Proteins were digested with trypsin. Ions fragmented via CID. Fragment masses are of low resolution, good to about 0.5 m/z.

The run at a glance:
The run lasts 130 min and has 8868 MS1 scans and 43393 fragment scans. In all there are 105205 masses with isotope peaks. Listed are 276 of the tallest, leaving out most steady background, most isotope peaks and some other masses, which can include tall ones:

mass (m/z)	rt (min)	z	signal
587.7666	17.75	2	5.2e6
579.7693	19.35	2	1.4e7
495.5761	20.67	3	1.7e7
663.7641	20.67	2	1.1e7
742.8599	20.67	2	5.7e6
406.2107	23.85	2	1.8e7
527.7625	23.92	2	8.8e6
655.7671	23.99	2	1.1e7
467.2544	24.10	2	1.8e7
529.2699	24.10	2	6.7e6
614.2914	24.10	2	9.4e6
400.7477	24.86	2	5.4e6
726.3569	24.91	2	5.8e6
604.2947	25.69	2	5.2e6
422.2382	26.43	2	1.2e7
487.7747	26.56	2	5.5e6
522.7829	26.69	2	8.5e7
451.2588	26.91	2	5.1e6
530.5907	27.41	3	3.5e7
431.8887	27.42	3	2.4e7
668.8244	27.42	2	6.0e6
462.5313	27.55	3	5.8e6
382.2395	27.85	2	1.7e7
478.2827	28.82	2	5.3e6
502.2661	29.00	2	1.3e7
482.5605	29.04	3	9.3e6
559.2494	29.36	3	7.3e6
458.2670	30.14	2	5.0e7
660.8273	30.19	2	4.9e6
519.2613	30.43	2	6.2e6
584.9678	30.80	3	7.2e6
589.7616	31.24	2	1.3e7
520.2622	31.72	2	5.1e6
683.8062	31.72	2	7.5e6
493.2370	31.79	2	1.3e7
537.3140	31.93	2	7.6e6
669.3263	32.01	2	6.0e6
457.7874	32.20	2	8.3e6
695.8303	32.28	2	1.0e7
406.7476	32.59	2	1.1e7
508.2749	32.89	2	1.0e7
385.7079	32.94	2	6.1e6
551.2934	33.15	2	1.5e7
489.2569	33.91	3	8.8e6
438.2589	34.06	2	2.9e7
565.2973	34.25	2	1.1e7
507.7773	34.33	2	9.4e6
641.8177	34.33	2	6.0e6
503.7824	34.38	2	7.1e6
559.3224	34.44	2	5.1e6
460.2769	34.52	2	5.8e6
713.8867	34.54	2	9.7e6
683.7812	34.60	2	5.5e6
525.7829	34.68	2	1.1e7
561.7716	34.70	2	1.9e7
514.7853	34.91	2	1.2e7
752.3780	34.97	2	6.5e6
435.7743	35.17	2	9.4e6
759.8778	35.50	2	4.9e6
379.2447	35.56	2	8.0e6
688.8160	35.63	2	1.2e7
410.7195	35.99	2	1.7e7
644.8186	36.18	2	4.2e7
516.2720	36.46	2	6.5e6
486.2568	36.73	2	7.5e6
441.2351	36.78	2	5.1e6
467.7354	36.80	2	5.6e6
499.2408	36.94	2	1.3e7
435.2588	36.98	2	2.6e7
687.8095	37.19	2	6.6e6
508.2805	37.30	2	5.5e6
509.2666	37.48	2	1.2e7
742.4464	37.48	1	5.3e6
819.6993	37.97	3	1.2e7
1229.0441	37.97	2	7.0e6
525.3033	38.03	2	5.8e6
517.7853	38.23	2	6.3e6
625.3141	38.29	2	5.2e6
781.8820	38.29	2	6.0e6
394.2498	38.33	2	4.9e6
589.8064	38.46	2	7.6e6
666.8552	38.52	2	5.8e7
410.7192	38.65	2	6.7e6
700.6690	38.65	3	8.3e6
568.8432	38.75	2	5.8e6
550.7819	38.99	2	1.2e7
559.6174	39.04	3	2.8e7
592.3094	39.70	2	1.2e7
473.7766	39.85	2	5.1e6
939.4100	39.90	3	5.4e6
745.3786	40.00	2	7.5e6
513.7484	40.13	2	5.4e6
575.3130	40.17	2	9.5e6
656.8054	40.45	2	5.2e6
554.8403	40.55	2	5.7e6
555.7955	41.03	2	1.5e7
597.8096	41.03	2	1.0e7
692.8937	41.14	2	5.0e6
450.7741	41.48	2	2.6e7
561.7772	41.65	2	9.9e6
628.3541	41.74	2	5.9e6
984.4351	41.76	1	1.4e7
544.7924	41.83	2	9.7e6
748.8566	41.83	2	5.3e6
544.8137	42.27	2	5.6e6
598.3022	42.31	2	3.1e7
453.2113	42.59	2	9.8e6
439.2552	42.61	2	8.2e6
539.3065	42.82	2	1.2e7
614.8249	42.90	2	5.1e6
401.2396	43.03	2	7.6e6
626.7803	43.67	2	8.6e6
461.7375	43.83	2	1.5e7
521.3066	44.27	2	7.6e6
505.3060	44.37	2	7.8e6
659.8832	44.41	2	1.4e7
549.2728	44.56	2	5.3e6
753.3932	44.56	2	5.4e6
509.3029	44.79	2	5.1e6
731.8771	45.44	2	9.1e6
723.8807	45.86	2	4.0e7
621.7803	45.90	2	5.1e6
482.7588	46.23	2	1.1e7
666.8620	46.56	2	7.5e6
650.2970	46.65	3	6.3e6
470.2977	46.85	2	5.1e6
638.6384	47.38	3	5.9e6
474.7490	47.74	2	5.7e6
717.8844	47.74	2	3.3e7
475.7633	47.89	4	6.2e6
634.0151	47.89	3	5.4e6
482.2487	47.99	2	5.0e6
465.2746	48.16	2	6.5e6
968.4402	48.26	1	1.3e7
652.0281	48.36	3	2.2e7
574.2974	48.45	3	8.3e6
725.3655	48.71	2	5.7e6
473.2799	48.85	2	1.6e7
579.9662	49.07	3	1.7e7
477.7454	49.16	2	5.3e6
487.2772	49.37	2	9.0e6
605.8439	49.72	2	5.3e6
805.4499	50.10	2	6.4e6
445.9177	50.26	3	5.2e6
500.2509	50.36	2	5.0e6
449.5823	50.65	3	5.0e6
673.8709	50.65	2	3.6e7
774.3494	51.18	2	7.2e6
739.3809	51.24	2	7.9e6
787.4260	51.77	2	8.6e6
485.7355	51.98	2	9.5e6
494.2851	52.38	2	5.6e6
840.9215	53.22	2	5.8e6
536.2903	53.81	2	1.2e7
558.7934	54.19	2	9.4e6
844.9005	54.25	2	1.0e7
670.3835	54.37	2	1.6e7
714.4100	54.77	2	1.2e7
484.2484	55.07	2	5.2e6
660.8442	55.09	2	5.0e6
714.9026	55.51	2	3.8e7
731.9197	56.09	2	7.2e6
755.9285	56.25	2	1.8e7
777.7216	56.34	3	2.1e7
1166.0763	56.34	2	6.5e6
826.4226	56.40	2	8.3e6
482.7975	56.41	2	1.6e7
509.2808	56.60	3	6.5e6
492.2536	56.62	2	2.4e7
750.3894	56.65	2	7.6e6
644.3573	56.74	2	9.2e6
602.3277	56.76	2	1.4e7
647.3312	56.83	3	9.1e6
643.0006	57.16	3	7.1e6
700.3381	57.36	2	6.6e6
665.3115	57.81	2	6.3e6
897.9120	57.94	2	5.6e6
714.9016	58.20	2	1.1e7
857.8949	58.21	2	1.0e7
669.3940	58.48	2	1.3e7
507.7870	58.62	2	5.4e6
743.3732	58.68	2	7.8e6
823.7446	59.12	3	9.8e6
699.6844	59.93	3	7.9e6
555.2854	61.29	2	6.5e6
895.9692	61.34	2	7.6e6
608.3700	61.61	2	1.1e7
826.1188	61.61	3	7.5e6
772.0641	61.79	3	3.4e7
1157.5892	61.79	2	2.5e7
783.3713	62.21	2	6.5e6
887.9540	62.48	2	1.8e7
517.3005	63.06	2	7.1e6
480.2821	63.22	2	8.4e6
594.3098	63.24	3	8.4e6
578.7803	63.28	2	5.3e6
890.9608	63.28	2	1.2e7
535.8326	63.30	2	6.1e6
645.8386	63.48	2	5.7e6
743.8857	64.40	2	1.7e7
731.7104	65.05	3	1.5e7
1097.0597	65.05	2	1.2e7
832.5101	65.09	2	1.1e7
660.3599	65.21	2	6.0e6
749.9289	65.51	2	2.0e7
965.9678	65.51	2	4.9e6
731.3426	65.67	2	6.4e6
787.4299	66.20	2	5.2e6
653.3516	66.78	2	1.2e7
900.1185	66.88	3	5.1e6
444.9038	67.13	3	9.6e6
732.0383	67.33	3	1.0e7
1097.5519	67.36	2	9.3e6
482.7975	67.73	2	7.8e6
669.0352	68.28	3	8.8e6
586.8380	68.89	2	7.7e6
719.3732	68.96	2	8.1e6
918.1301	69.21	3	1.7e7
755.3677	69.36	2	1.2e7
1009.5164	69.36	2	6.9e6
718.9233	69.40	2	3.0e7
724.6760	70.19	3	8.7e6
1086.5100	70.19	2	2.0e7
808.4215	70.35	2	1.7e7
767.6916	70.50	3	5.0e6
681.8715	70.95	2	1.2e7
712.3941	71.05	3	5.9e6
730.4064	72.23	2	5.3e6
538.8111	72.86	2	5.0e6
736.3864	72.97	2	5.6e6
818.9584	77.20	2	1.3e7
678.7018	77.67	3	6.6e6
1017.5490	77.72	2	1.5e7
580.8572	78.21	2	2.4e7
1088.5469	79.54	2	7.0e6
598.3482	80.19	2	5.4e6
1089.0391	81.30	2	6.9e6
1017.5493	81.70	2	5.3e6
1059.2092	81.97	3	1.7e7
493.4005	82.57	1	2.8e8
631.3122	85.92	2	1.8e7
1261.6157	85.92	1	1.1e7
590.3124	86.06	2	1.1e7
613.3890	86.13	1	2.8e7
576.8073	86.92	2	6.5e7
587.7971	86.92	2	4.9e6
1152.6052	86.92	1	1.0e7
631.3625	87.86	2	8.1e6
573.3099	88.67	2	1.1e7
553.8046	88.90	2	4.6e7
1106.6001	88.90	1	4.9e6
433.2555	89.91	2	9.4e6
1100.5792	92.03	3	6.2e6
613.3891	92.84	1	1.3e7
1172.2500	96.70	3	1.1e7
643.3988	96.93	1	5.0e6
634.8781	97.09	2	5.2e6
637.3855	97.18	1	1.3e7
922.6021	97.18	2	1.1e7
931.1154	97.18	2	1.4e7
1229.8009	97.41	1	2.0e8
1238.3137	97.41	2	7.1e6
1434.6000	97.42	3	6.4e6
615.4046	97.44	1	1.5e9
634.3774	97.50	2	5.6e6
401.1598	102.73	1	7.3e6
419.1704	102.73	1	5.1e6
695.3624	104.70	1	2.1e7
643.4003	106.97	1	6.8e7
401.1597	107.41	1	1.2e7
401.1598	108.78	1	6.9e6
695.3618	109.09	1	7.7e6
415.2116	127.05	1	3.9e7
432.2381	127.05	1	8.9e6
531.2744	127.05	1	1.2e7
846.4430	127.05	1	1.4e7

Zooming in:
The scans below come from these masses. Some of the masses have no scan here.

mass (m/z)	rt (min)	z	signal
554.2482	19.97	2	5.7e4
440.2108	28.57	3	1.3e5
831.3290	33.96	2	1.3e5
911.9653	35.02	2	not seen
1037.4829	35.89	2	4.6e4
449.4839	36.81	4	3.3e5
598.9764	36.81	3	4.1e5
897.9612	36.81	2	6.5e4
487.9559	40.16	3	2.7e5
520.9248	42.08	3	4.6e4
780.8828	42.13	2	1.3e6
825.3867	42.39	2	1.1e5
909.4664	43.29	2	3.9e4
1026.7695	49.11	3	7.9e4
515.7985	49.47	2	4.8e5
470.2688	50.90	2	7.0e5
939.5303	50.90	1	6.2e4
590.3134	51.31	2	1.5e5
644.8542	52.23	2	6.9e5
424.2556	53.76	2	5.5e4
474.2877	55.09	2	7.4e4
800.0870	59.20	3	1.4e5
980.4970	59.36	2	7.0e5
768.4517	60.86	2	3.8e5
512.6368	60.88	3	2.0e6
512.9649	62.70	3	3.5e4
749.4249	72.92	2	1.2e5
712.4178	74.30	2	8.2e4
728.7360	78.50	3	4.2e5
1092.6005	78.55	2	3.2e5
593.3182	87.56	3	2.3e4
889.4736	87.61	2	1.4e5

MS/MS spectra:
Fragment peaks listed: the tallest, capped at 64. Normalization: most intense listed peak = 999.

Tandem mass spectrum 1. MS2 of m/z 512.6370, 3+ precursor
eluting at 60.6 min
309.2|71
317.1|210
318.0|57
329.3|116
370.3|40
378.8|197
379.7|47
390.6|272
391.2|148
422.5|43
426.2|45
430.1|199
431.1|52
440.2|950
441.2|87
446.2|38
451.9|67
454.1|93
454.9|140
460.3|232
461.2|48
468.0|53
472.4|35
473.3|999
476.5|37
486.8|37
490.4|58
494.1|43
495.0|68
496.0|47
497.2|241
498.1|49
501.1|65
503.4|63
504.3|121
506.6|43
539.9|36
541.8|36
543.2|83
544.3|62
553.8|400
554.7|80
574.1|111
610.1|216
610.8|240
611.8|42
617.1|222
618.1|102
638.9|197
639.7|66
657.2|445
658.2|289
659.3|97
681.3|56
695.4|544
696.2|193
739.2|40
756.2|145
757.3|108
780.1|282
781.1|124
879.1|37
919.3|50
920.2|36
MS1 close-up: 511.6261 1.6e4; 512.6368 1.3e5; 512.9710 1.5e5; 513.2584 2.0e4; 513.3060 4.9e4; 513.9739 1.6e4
Matches: {"RPSLYYVNLIGIK": "99%"}
Peak identities:
y(3)+	317.1
y(6)++	329.3
y(7)++	378.8
b(6)++	390.6
y(4)+	430.1
y(4)+ M+1	431.1
b(7)++	440.2
b(4)+	454.1
y(8)++	460.3
b(8)++	497.2
y(9)++	541.8
y(5)+	543.2
b(9)++	553.8
b(10)++	610.1
b(5)+	617.1
b(5)+ M+1	618.1
b(11)++	638.9
y(6)+	657.2
b(12)++	695.4
y(7)+	756.2
b(6)+	780.1
b(6)+ M+1	781.1
b(7)+	879.1
y(8)+	919.3
y(8)+ M+1	920.2

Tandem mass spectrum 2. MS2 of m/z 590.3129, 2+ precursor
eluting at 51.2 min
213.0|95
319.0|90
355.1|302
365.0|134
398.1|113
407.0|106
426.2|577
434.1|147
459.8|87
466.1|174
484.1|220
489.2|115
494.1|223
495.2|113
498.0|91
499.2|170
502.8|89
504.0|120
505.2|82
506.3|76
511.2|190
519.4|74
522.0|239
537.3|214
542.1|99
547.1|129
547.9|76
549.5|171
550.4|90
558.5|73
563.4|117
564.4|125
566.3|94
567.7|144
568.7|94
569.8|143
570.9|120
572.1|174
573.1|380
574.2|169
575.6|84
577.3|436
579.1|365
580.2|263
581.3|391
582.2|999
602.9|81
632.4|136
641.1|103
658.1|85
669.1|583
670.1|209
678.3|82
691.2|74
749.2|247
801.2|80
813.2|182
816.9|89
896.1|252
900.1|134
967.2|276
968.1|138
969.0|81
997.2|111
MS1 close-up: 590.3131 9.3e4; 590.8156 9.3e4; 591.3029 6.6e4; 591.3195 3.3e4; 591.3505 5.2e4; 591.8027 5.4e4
Matches: {"LVANLFEM[+15.9949]AR": "98%"}
Peak identities:
b(2)+	213.0
b(4)+	398.1
y(8)++	484.1
b(5)-NH3+	494.1
y(4)-H2O+	504.0
b(5)+	511.2
y(4)+	522.0
parent-H2O++	581.3
parent-NH3++	582.2
b(6)+	658.1
y(5)+	669.1
y(5)+ M+1	670.1
y(7)+	896.1
y(8)+	967.2
y(8)+ M+1	968.1

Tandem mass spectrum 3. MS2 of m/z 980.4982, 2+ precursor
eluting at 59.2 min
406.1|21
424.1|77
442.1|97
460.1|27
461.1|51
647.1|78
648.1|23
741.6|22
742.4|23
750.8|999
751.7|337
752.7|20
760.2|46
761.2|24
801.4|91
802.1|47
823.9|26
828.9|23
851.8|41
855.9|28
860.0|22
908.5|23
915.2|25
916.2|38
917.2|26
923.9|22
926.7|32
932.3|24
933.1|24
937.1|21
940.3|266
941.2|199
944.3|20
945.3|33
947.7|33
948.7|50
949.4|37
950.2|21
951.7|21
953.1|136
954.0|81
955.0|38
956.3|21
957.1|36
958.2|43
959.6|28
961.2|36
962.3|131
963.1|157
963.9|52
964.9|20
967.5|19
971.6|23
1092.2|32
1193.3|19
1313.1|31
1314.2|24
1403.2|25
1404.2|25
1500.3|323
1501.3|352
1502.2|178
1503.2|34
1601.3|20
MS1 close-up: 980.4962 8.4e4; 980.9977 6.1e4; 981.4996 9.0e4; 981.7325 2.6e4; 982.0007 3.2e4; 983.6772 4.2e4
Matches: {"GSLTTPPC[+57.0215]TEGVIWTVNK": "99%"}
Peak identities:
b(5)-H2O+	442.1
b(5)+	460.1
y(4)+	461.1
y(5)+	647.1
y(5)+ M+1	648.1
y(13)++	750.8
y(6)+	760.2
y(6)+ M+1	761.2
y(14)++	801.4
y(15)++	851.8
y(16)++	908.5
b(9)+	915.2
y(8)+	916.2
y(8)+ M+1	917.2
y(13)+	1500.3

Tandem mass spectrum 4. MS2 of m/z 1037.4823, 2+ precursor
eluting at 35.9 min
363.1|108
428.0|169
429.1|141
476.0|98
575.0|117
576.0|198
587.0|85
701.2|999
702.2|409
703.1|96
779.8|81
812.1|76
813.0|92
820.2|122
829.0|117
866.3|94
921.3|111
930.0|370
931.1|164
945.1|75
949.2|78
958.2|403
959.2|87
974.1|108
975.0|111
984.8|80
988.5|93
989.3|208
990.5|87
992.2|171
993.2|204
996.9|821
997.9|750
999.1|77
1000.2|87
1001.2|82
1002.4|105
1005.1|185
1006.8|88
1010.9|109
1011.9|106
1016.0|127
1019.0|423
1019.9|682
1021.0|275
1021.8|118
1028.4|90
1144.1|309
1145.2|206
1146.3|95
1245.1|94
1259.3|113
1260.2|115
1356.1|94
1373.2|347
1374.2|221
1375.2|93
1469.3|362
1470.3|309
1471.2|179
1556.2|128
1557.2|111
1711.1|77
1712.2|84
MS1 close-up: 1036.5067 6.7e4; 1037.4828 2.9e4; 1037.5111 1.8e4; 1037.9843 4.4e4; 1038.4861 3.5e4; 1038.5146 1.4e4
Matches: {"SQQSSSPLDGEEQPQIESK": "99%"}
Peak identities:
y(3)+	363.1
y(4)+	476.0
b(6)-H2O+ or y(5)-NH3+	587.0
y(6)+	701.2
y(6)+ M+1	702.2
y(7)-NH3+	812.1
y(7)+	829.0
b(9)+	930.0
b(9)+ M+1	931.1
y(8)+	958.2
y(8)+ M+1	959.2
y(18)-H2O++	984.8
parent-H2O++	1028.4
y(10)+	1144.1
y(10)+ M+1	1145.2
b(12)+	1245.1
y(11)+	1259.3
b(13)-NH3+	1356.1
b(13)+	1373.2
b(13)+ M+1	1374.2
y(13)+	1469.3

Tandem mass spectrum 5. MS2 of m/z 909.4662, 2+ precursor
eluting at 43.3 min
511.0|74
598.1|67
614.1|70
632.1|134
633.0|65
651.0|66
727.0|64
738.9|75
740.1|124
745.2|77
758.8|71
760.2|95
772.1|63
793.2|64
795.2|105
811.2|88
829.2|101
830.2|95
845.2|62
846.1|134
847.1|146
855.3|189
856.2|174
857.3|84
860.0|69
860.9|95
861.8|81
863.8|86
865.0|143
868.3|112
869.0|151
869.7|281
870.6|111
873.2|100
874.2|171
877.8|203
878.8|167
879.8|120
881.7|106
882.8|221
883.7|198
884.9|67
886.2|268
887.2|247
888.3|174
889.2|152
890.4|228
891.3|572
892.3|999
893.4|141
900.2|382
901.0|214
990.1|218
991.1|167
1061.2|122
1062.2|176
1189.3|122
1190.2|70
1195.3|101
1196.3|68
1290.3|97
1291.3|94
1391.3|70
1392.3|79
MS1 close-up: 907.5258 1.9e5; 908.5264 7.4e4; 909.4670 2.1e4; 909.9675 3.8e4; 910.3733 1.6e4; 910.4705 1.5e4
Matches: {"QQGLTTGAAGSSAEELVAK": "70%"}
Peak identities:
b(10)-NH3+	868.3
parent-H2O++	900.2

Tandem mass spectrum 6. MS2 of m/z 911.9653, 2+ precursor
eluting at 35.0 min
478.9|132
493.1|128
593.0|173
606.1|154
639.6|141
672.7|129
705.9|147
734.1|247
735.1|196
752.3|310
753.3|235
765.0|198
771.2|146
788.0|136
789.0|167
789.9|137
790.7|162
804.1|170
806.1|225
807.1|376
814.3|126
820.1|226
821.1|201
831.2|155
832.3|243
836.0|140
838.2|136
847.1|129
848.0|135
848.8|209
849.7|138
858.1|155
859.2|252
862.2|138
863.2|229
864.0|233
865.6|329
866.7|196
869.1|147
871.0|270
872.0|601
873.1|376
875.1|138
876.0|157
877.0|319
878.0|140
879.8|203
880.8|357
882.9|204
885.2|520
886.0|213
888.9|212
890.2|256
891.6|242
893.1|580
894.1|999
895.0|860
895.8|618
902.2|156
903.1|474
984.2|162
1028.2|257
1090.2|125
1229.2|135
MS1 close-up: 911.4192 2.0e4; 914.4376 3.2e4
Matches: no reliable match

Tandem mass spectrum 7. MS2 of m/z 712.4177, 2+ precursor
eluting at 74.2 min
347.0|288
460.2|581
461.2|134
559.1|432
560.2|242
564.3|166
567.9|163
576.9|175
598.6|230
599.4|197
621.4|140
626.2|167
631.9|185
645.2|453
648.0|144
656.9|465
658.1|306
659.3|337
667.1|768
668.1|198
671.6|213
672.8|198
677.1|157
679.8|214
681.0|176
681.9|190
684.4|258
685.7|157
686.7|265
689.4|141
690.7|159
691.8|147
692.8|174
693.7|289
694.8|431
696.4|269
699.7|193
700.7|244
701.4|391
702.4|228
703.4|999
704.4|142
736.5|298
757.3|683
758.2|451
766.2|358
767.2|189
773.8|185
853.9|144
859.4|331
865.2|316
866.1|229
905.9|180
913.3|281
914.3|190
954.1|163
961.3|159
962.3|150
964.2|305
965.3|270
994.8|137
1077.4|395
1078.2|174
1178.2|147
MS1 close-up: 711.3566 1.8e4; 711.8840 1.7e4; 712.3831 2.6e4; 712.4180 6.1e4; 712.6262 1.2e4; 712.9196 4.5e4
Matches: {"[-17.0265]-QLASQGVVVVLTAR": "99%"}
Peak identities:
y(3)+	347.0
y(4)+	460.2
y(4)+ M+1	461.2
y(5)+	559.1
y(13)++	656.9
b(7)+	667.1
b(7)+ M+1	668.1
parent-H2O++	703.4
y(7)+	757.3
b(8)+	766.2
b(8)+ M+1	767.2
b(9)+	865.2
y(9)+	913.3
y(9)+ M+1	914.3
b(10)+	964.2
b(11)+	1077.4

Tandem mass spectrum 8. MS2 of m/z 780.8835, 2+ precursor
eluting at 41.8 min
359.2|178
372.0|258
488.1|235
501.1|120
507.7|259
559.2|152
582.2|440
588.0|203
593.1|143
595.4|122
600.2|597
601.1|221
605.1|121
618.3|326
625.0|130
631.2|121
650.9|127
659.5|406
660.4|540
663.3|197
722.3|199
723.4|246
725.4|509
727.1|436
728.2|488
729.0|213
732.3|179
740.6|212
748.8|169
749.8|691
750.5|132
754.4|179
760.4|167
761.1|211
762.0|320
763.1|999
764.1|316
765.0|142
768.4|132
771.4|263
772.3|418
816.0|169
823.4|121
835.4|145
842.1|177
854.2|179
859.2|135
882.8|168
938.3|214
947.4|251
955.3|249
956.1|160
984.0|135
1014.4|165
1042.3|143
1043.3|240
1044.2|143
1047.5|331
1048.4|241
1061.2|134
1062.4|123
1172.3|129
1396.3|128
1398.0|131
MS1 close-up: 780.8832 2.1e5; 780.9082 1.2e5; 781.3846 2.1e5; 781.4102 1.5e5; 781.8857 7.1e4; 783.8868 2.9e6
Matches: {"EIM[+15.9949]ESNNPAAELVK": "99%"}
Peak identities:
y(3)+	359.2
b(3)-H2O+	372.0
y(4)+	488.1
b(4)-H2O+	501.1
y(5)+	559.2
b(5)-H2O+	588.0
y(12)++	659.5
y(7)+	727.1
b(7)-H2O+	816.0
y(8)-H2O+	823.4
y(9)-NH3+	938.3
y(9)+	955.3
y(9)+ M+1	956.1
y(10)+	1042.3

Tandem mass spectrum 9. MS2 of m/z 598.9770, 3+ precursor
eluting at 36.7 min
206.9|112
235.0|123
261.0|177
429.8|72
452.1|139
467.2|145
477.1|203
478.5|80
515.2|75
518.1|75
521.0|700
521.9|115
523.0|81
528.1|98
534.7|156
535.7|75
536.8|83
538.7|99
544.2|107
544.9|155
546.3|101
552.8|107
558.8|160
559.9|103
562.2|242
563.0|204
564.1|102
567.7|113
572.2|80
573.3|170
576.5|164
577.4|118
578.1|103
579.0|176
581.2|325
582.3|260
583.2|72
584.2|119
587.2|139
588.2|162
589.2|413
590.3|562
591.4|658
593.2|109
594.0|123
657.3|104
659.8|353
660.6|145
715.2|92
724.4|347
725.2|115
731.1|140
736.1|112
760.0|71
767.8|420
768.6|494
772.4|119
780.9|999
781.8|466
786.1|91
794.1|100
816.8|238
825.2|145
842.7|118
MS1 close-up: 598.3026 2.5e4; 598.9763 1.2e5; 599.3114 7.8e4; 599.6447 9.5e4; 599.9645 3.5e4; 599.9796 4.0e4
Matches: {"YALELHIVHQSQDNK": "99%"}
Peak identities:
a(2)+	206.9
b(2)+	235.0
y(2)+	261.0
b(4)+	477.1
y(8)++	478.5
y(13)+++	521.0
y(9)++	534.7
b(5)-H2O+	572.2
b(5)+	590.3
y(5)+	591.4
parent-H2O+++	593.2
y(11)++	659.8
y(12)++	724.4
b(13)++	767.8
y(13)++	780.9

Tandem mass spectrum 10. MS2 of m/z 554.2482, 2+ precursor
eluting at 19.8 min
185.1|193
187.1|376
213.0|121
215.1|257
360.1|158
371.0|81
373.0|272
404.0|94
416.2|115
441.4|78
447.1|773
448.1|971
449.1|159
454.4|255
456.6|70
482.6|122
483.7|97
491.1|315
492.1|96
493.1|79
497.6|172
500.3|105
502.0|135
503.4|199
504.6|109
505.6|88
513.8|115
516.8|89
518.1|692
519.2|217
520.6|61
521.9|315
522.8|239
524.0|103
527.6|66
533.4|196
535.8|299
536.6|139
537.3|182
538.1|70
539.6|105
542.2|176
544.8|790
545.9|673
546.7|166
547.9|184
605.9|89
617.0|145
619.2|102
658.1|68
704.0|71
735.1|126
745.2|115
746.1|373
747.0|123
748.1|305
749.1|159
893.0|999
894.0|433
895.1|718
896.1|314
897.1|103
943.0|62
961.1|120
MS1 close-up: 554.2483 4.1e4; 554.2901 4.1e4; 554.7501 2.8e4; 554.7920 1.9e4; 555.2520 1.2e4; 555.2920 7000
Matches: {"TLM[+15.9949]EDEPEK": "99%"}
Peak identities:
a(2)+	187.1
b(2)+	215.1
y(3)+	373.0
y(7)++	447.1
b(4)+	491.1
b(4)+ M+1	492.1
y(4)+	502.0
parent-H2O++	544.8
b(5)+	605.9
y(5)+	617.0
b(6)+	735.1
y(6)+	746.1
y(6)+ M+1	747.0
y(7)+	893.0
y(7)+ M+1	894.0
b(8)-H2O+	943.0
b(8)+	961.1

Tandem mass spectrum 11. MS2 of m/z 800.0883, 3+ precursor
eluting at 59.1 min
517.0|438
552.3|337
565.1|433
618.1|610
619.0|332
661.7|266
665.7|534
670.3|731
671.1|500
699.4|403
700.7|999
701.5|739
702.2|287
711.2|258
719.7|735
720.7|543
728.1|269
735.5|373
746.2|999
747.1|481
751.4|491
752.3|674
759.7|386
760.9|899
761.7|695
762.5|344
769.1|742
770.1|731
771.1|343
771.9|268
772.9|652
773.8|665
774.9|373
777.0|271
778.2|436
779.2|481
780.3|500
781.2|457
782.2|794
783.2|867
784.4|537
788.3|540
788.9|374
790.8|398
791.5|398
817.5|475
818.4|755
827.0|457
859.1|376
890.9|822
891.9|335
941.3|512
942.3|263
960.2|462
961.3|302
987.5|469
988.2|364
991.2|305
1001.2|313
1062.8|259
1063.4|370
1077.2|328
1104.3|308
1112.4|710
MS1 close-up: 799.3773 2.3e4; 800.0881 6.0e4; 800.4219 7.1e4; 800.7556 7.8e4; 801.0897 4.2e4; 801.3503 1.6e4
Matches: {"M[+15.9949]PLLTHYEPIQVTLQTDQVR": "99%"}
Peak identities:
b(11)++	670.3
y(12)++	699.4
b(12)-H2O++	711.2
y(6)+	746.2
y(6)+ M+1	747.1
b(14)++	827.0
b(15)++	890.9
b(18)++	1062.8

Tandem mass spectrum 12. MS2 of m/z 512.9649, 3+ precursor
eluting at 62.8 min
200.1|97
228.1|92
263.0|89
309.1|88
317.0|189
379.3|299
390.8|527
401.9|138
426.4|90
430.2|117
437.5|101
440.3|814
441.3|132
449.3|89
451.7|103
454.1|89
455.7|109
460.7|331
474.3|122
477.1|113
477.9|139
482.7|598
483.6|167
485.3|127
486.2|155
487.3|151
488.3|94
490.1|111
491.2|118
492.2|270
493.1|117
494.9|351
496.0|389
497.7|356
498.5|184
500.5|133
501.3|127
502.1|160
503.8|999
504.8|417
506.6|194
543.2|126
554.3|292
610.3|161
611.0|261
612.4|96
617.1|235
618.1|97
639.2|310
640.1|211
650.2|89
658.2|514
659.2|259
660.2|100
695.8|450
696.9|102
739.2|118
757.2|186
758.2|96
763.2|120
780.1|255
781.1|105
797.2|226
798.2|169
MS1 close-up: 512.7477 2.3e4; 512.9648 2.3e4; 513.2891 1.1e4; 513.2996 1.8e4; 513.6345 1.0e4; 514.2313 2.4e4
Relative to scan 1, this peptide measures about 0.98 Da heavier. Shared peaks include that scan's b(8)++, b(11)++, b(12)++, y(3)+, y(4)+, y(5)+, y(7)++ and y(8)++.
Matches: {"RPSLYYVN[+0.9840]LIGIK": "99%"}
Peak identities:
b(5)++	309.1
y(3)+	317.0
y(7)++	379.3
b(6)++	390.8
y(4)+	430.2
b(7)++	440.3
b(4)+	454.1
y(8)++	460.7
b(8)++	497.7
y(5)+	543.2
b(9)++	554.3
b(5)+	617.1
b(5)+ M+1	618.1
b(11)++	639.2
y(6)+	658.2
y(6)+ M+1	659.2
b(12)++	695.8

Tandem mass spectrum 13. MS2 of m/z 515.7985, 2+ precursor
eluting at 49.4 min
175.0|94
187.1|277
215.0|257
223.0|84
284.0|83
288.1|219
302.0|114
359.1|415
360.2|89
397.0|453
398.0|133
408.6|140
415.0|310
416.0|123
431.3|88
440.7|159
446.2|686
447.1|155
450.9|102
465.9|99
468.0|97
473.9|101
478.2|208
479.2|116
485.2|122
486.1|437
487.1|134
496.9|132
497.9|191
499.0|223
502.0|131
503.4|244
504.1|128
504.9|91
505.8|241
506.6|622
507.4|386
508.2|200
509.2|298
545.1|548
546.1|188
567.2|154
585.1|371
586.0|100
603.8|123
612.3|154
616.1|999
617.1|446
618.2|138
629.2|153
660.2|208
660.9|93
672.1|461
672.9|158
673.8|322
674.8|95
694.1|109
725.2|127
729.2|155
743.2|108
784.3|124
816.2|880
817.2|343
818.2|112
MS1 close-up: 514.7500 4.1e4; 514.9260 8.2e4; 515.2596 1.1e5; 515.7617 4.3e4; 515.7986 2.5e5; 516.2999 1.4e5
Matches: {"DVSIAVSALR": "99%"}
Peak identities:
y(1)+	175.0
a(2)+	187.1
b(2)+	215.0
b(3)-H2O+	284.0
y(2)+	288.1
b(3)+	302.0
y(3)+	359.1
y(3)+ M+1	360.2
b(4)-H2O+	397.0
b(4)-H2O+ M+1	398.0
y(8)++	408.6
b(4)+	415.0
y(4)+	446.2
y(4)+ M+1	447.1
b(5)-H2O+	468.0
b(5)+	486.1
b(5)+ M+1	487.1
parent-H2O++	506.6
y(5)+	545.1
y(5)+ M+1	546.1
b(6)-H2O+	567.2
b(6)+	585.1
b(6)+ M+1	586.0
y(6)+	616.1
y(6)+ M+1	617.1
b(7)+	672.1
b(7)+ M+1	672.9
b(8)-H2O+	725.2
y(7)+	729.2
b(8)+	743.2
y(8)+	816.2
y(8)+ M+1	817.2

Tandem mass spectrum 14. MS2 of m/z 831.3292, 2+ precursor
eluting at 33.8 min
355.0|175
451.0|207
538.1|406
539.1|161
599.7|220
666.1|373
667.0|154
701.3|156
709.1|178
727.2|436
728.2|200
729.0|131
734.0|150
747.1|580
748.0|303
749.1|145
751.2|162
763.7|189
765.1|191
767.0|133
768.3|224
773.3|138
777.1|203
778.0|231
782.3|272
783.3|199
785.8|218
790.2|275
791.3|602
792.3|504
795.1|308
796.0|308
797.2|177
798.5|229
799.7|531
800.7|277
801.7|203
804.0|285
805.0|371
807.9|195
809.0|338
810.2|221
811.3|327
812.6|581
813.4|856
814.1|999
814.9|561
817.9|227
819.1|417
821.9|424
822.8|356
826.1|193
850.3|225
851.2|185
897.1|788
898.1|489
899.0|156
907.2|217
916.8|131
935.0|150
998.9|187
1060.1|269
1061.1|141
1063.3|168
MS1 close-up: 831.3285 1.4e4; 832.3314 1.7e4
Matches: {"EDQDNYAC[+57.0215]QSFER": "99%"}
Peak identities:
b(3)-H2O+	355.0
y(3)+	451.0
y(4)+	538.1
y(4)+ M+1	539.1
y(5)+	666.1
y(5)+ M+1	667.0
y(11)++	709.1
b(6)-H2O+	747.1
b(6)-H2O+ M+1	748.0
b(6)+	765.1
parent-H2O++	821.9
y(6)+	826.1
y(7)+	897.1
y(7)+ M+1	898.1

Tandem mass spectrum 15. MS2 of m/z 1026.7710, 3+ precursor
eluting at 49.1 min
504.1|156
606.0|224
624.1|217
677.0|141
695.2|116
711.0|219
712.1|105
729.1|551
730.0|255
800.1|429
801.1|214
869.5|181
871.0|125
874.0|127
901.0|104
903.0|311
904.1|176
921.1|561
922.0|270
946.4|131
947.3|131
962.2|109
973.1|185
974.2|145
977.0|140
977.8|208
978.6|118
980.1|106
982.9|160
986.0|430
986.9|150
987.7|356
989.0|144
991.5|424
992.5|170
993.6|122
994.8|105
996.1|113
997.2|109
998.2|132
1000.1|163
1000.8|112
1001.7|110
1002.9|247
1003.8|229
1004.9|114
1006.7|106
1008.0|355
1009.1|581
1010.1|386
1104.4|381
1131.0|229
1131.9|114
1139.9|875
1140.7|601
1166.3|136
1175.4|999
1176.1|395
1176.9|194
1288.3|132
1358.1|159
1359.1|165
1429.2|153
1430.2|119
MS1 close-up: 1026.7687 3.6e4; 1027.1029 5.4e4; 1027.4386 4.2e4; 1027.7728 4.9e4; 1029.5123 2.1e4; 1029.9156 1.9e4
Matches: {"TETETETEPESEETADVEEAAAPQPETAS": "60%"}
Peak identities:
y(5)+	504.1
y(7)+	729.1
y(7)+ M+1	730.0
y(8)+	800.1
y(8)+ M+1	801.1
y(9)+	871.0
b(8)+	921.1
b(8)+ M+1	922.0
b(20)++	1104.4
b(21)-H2O++	1131.0
b(21)++	1139.9
b(22)-H2O++	1166.3
b(22)++	1175.4
b(24)++	1288.3

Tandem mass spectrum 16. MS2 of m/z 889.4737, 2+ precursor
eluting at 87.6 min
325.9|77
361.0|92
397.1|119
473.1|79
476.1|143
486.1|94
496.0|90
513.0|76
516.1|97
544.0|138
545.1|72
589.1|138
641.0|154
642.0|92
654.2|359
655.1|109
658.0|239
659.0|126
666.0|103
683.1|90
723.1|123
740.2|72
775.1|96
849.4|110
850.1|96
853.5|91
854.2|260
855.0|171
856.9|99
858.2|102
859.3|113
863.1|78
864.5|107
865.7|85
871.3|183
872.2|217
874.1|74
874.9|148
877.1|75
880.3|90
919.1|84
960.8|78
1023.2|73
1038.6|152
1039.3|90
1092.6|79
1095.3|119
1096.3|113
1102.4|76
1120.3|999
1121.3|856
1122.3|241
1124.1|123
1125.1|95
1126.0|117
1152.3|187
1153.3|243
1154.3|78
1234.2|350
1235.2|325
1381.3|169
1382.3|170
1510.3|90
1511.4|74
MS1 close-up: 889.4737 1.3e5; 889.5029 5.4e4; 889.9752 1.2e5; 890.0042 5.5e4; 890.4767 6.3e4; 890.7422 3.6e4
Matches: {"APVEFNPFTSVLDTLK": "99%"}
Peak identities:
y(3)+	361.0
b(4)+	397.1
y(4)+	476.1
a(5)+	516.1
b(5)+	544.0
y(5)+	589.1
b(6)-NH3+	641.0
b(6)+	658.0
b(6)+ M+1	659.0
y(7)+	775.1
y(8)-H2O+	858.2
a(8)+	874.1
parent-H2O++	880.3
y(9)+	1023.2
y(10)-H2O+	1102.4
y(10)+	1120.3
y(10)+ M+1	1121.3
y(11)+	1234.2
y(11)+ M+1	1235.2
y(12)+	1381.3
y(12)+ M+1	1382.3
y(13)+	1510.3
y(13)+ M+1	1511.4

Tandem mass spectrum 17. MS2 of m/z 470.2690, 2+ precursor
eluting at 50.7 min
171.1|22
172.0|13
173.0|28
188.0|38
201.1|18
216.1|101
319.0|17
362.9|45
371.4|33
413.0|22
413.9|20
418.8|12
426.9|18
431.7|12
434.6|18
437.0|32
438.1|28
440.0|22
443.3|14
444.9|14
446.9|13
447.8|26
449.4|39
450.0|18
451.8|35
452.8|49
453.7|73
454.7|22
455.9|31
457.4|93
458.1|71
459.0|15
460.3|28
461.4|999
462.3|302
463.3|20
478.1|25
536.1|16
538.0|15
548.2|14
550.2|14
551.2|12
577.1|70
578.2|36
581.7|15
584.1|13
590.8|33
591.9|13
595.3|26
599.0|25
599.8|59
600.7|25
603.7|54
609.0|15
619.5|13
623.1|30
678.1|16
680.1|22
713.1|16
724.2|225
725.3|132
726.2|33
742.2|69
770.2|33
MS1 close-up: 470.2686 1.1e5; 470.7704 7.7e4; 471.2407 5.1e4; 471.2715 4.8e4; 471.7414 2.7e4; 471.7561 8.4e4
Matches: {"NTFVFLAK": "95%"}
Peak identities:
a(2)+	188.0
b(2)+	216.1
b(3)+	362.9
parent-H2O++	461.4
y(4)+	478.1
y(5)+	577.1
y(5)+ M+1	578.2
y(6)+	724.2
y(6)+ M+1	725.3

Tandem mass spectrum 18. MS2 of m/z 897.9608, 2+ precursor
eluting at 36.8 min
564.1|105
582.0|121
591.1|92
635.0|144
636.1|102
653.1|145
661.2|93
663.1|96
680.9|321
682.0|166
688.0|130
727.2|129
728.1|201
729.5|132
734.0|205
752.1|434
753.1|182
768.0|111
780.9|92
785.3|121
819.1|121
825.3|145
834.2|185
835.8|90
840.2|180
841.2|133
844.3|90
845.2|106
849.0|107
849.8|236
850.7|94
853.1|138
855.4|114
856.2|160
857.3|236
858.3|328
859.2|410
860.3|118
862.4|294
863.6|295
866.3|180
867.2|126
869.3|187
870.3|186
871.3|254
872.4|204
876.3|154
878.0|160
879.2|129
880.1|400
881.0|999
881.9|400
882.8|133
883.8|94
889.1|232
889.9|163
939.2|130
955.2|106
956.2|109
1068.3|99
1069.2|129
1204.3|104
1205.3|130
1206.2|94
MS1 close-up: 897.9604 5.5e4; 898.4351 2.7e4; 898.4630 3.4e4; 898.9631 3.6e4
Matches: {"YALELHIVHQSQDNK": "90%"}
Peak identities:
y(5)+	591.1
b(6)+	727.2
parent-H2O++	889.1

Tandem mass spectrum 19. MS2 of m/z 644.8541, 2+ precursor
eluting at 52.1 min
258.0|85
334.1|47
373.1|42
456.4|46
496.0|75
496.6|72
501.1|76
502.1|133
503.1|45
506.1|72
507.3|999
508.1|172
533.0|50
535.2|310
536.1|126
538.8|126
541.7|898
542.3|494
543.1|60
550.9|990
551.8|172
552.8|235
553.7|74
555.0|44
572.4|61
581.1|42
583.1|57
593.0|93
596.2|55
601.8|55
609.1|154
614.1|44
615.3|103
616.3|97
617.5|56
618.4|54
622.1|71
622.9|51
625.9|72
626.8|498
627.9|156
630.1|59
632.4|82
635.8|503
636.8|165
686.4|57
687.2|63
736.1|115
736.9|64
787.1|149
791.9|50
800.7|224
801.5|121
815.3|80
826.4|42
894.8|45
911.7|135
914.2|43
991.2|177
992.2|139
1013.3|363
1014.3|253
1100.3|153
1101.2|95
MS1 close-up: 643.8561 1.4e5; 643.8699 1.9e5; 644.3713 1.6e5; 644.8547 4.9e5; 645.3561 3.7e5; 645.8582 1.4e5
Matches: {"STSPETAIEILK": "99%"}
Peak identities:
b(3)-H2O+	258.0
y(4)+ or b(5)+	502.1
y(9)++	507.3
y(10)-H2O++	541.7
y(10)++	550.9
y(5)+	615.3
parent-H2O++	635.8
y(6)+	686.4
b(8)+ or y(7)+	787.1
y(9)+	1013.3
y(9)+ M+1	1014.3
y(10)+	1100.3
y(10)+ M+1	1101.2

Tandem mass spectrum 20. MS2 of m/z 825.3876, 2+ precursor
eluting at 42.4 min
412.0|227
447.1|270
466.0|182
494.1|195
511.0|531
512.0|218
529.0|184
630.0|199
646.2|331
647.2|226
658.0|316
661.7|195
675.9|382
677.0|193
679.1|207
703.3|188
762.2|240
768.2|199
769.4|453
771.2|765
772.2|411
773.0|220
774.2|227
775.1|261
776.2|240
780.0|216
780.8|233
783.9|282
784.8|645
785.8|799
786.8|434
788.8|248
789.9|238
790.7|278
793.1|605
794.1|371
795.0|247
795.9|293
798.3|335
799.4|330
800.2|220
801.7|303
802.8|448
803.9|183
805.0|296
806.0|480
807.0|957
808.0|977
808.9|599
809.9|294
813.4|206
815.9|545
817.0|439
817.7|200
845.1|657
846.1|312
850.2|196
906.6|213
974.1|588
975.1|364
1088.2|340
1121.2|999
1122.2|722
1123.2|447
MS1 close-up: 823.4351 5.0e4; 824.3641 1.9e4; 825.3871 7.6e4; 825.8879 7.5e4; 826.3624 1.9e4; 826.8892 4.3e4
Matches: {"EGDQVFEAQDEAAIK": "90%"}
Peak identities:
b(4)-H2O+	412.0
b(5)-H2O+	511.0
b(5)+	529.0
y(6)+	646.2
b(6)-H2O+	658.0
b(6)+	675.9
b(6)+ M+1	677.0
y(7)+	774.2
b(7)+	805.0
parent-H2O++	815.9
y(8)+	845.1
y(8)+ M+1	846.1
y(9)+	974.1
y(9)+ M+1	975.1
y(10)+	1121.2
y(10)+ M+1	1122.2

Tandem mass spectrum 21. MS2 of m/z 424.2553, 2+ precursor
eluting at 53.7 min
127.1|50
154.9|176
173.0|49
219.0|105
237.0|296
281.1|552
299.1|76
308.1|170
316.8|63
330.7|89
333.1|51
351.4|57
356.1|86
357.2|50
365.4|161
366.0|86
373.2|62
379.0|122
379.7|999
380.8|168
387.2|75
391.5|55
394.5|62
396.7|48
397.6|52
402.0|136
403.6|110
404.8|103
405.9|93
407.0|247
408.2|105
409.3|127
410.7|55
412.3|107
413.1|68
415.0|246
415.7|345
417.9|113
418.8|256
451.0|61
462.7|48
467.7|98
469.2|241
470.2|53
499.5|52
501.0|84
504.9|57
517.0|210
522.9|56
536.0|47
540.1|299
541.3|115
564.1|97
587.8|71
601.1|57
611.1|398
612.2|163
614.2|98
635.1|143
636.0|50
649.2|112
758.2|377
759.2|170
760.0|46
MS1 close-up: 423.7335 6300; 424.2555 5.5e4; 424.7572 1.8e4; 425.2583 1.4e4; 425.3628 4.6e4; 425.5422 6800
Matches: {"KNILAAFA": "95%"}
Peak identities:
y(2)-H2O+	219.0
y(2)+	237.0
y(3)+	308.1
b(3)+	356.1
y(4)+	379.0
b(7)++	379.7
parent-H2O++	415.0
b(4)+	469.2
b(4)+ M+1	470.2
b(5)+	540.1
b(5)+ M+1	541.3
b(6)+	611.1
b(6)+ M+1	612.2
b(7)+	758.2
b(7)+ M+1	759.2

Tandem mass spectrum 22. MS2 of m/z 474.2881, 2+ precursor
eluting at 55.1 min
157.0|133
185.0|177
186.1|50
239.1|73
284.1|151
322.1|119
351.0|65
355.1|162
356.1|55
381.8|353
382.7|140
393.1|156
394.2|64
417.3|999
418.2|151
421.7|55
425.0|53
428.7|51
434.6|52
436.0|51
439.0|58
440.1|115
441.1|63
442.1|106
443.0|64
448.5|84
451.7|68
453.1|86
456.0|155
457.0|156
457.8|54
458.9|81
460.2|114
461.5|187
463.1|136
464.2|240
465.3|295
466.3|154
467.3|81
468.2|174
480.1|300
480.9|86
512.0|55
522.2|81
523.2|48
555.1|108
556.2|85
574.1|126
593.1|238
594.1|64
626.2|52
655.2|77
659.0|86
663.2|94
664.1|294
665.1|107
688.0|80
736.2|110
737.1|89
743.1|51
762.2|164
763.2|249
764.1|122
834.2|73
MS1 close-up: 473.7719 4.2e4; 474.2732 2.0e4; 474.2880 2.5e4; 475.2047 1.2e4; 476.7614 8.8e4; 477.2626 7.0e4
Matches: {"ALVALSAFR": "99%"}
Peak identities:
a(2)+ or y(1)-H2O+	157.0
b(2)+	185.0
b(3)+	284.1
y(2)+	322.1
b(4)+	355.1
b(4)+ M+1	356.1
y(7)++	381.8
y(3)+	393.1
y(4)-NH3+	463.1
parent-H2O++	465.3
b(5)+	468.2
y(4)+	480.1
y(4)+ M+1	480.9
b(6)+	555.1
y(5)+	593.1
y(5)+ M+1	594.1
b(7)+	626.2
y(6)+	664.1
y(6)+ M+1	665.1
y(7)+	763.2
y(7)+ M+1	764.1

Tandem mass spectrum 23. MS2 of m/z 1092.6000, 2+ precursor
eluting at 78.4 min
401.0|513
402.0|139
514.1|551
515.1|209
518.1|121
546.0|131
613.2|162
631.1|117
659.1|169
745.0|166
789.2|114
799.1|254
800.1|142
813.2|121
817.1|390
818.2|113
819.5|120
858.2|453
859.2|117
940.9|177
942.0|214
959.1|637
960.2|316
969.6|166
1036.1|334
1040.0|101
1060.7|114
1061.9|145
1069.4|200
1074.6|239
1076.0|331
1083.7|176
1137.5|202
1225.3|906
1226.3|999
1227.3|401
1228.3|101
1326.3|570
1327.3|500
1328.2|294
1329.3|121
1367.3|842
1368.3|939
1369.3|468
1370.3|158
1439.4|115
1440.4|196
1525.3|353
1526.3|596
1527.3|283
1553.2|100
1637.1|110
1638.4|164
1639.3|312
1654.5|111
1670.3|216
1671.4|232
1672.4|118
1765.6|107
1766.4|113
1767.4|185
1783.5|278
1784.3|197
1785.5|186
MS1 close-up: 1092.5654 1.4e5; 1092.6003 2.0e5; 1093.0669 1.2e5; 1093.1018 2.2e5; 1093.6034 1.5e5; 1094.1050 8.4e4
Matches: {"FVEGIIGTPQLTDSLVLPER": "90%"}
Peak identities:
y(3)+	401.0
y(3)+ M+1	402.0
y(4)+	514.1
y(4)+ M+1	515.1
a(5)+	518.1
b(5)+	546.0
y(5)+	613.2
a(6)+	631.1
b(6)+	659.1
a(8)+	789.2
b(8)-H2O+	799.1
b(8)-H2O+ M+1	800.1
y(7)+	813.2
b(8)+	817.1
b(8)+ M+1	818.2
y(18)++	969.6
parent-H2O++	1083.7
b(11)-H2O+	1137.5
y(12)+	1367.3

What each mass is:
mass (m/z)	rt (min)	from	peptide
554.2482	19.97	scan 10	TLM[+15.9949]EDEPEK
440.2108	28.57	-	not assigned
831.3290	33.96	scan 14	EDQDNYAC[+57.0215]QSFER
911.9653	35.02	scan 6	not assigned
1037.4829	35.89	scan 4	SQQSSSPLDGEEQPQIESK
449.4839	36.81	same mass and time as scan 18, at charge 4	YALELHIVHQSQDNK
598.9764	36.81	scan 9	YALELHIVHQSQDNK
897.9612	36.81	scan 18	YALELHIVHQSQDNK
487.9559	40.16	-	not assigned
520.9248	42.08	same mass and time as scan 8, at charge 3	EIM[+15.9949]ESNNPAAELVK
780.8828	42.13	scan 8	EIM[+15.9949]ESNNPAAELVK
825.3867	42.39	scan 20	EGDQVFEAQDEAAIK
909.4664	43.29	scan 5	QQGLTTGAAGSSAEELVAK (uncertain)
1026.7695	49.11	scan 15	TETETETEPESEETADVEEAAAPQPETAS (uncertain)
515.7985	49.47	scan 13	DVSIAVSALR
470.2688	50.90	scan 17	NTFVFLAK
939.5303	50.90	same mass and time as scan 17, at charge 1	NTFVFLAK
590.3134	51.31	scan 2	LVANLFEM[+15.9949]AR
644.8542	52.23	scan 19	STSPETAIEILK
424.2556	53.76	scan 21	KNILAAFA
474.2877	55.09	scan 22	ALVALSAFR
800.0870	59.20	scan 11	M[+15.9949]PLLTHYEPIQVTLQTDQVR
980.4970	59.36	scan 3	GSLTTPPC[+57.0215]TEGVIWTVNK
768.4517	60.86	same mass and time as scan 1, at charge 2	RPSLYYVNLIGIK
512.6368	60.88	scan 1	RPSLYYVNLIGIK
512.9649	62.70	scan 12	RPSLYYVN[+0.9840]LIGIK
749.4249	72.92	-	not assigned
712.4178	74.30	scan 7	[-17.0265]-QLASQGVVVVLTAR
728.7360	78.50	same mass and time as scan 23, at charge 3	FVEGIIGTPQLTDSLVLPER
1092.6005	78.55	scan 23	FVEGIIGTPQLTDSLVLPER
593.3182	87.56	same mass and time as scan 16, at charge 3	APVEFNPFTSVLDTLK
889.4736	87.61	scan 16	APVEFNPFTSVLDTLK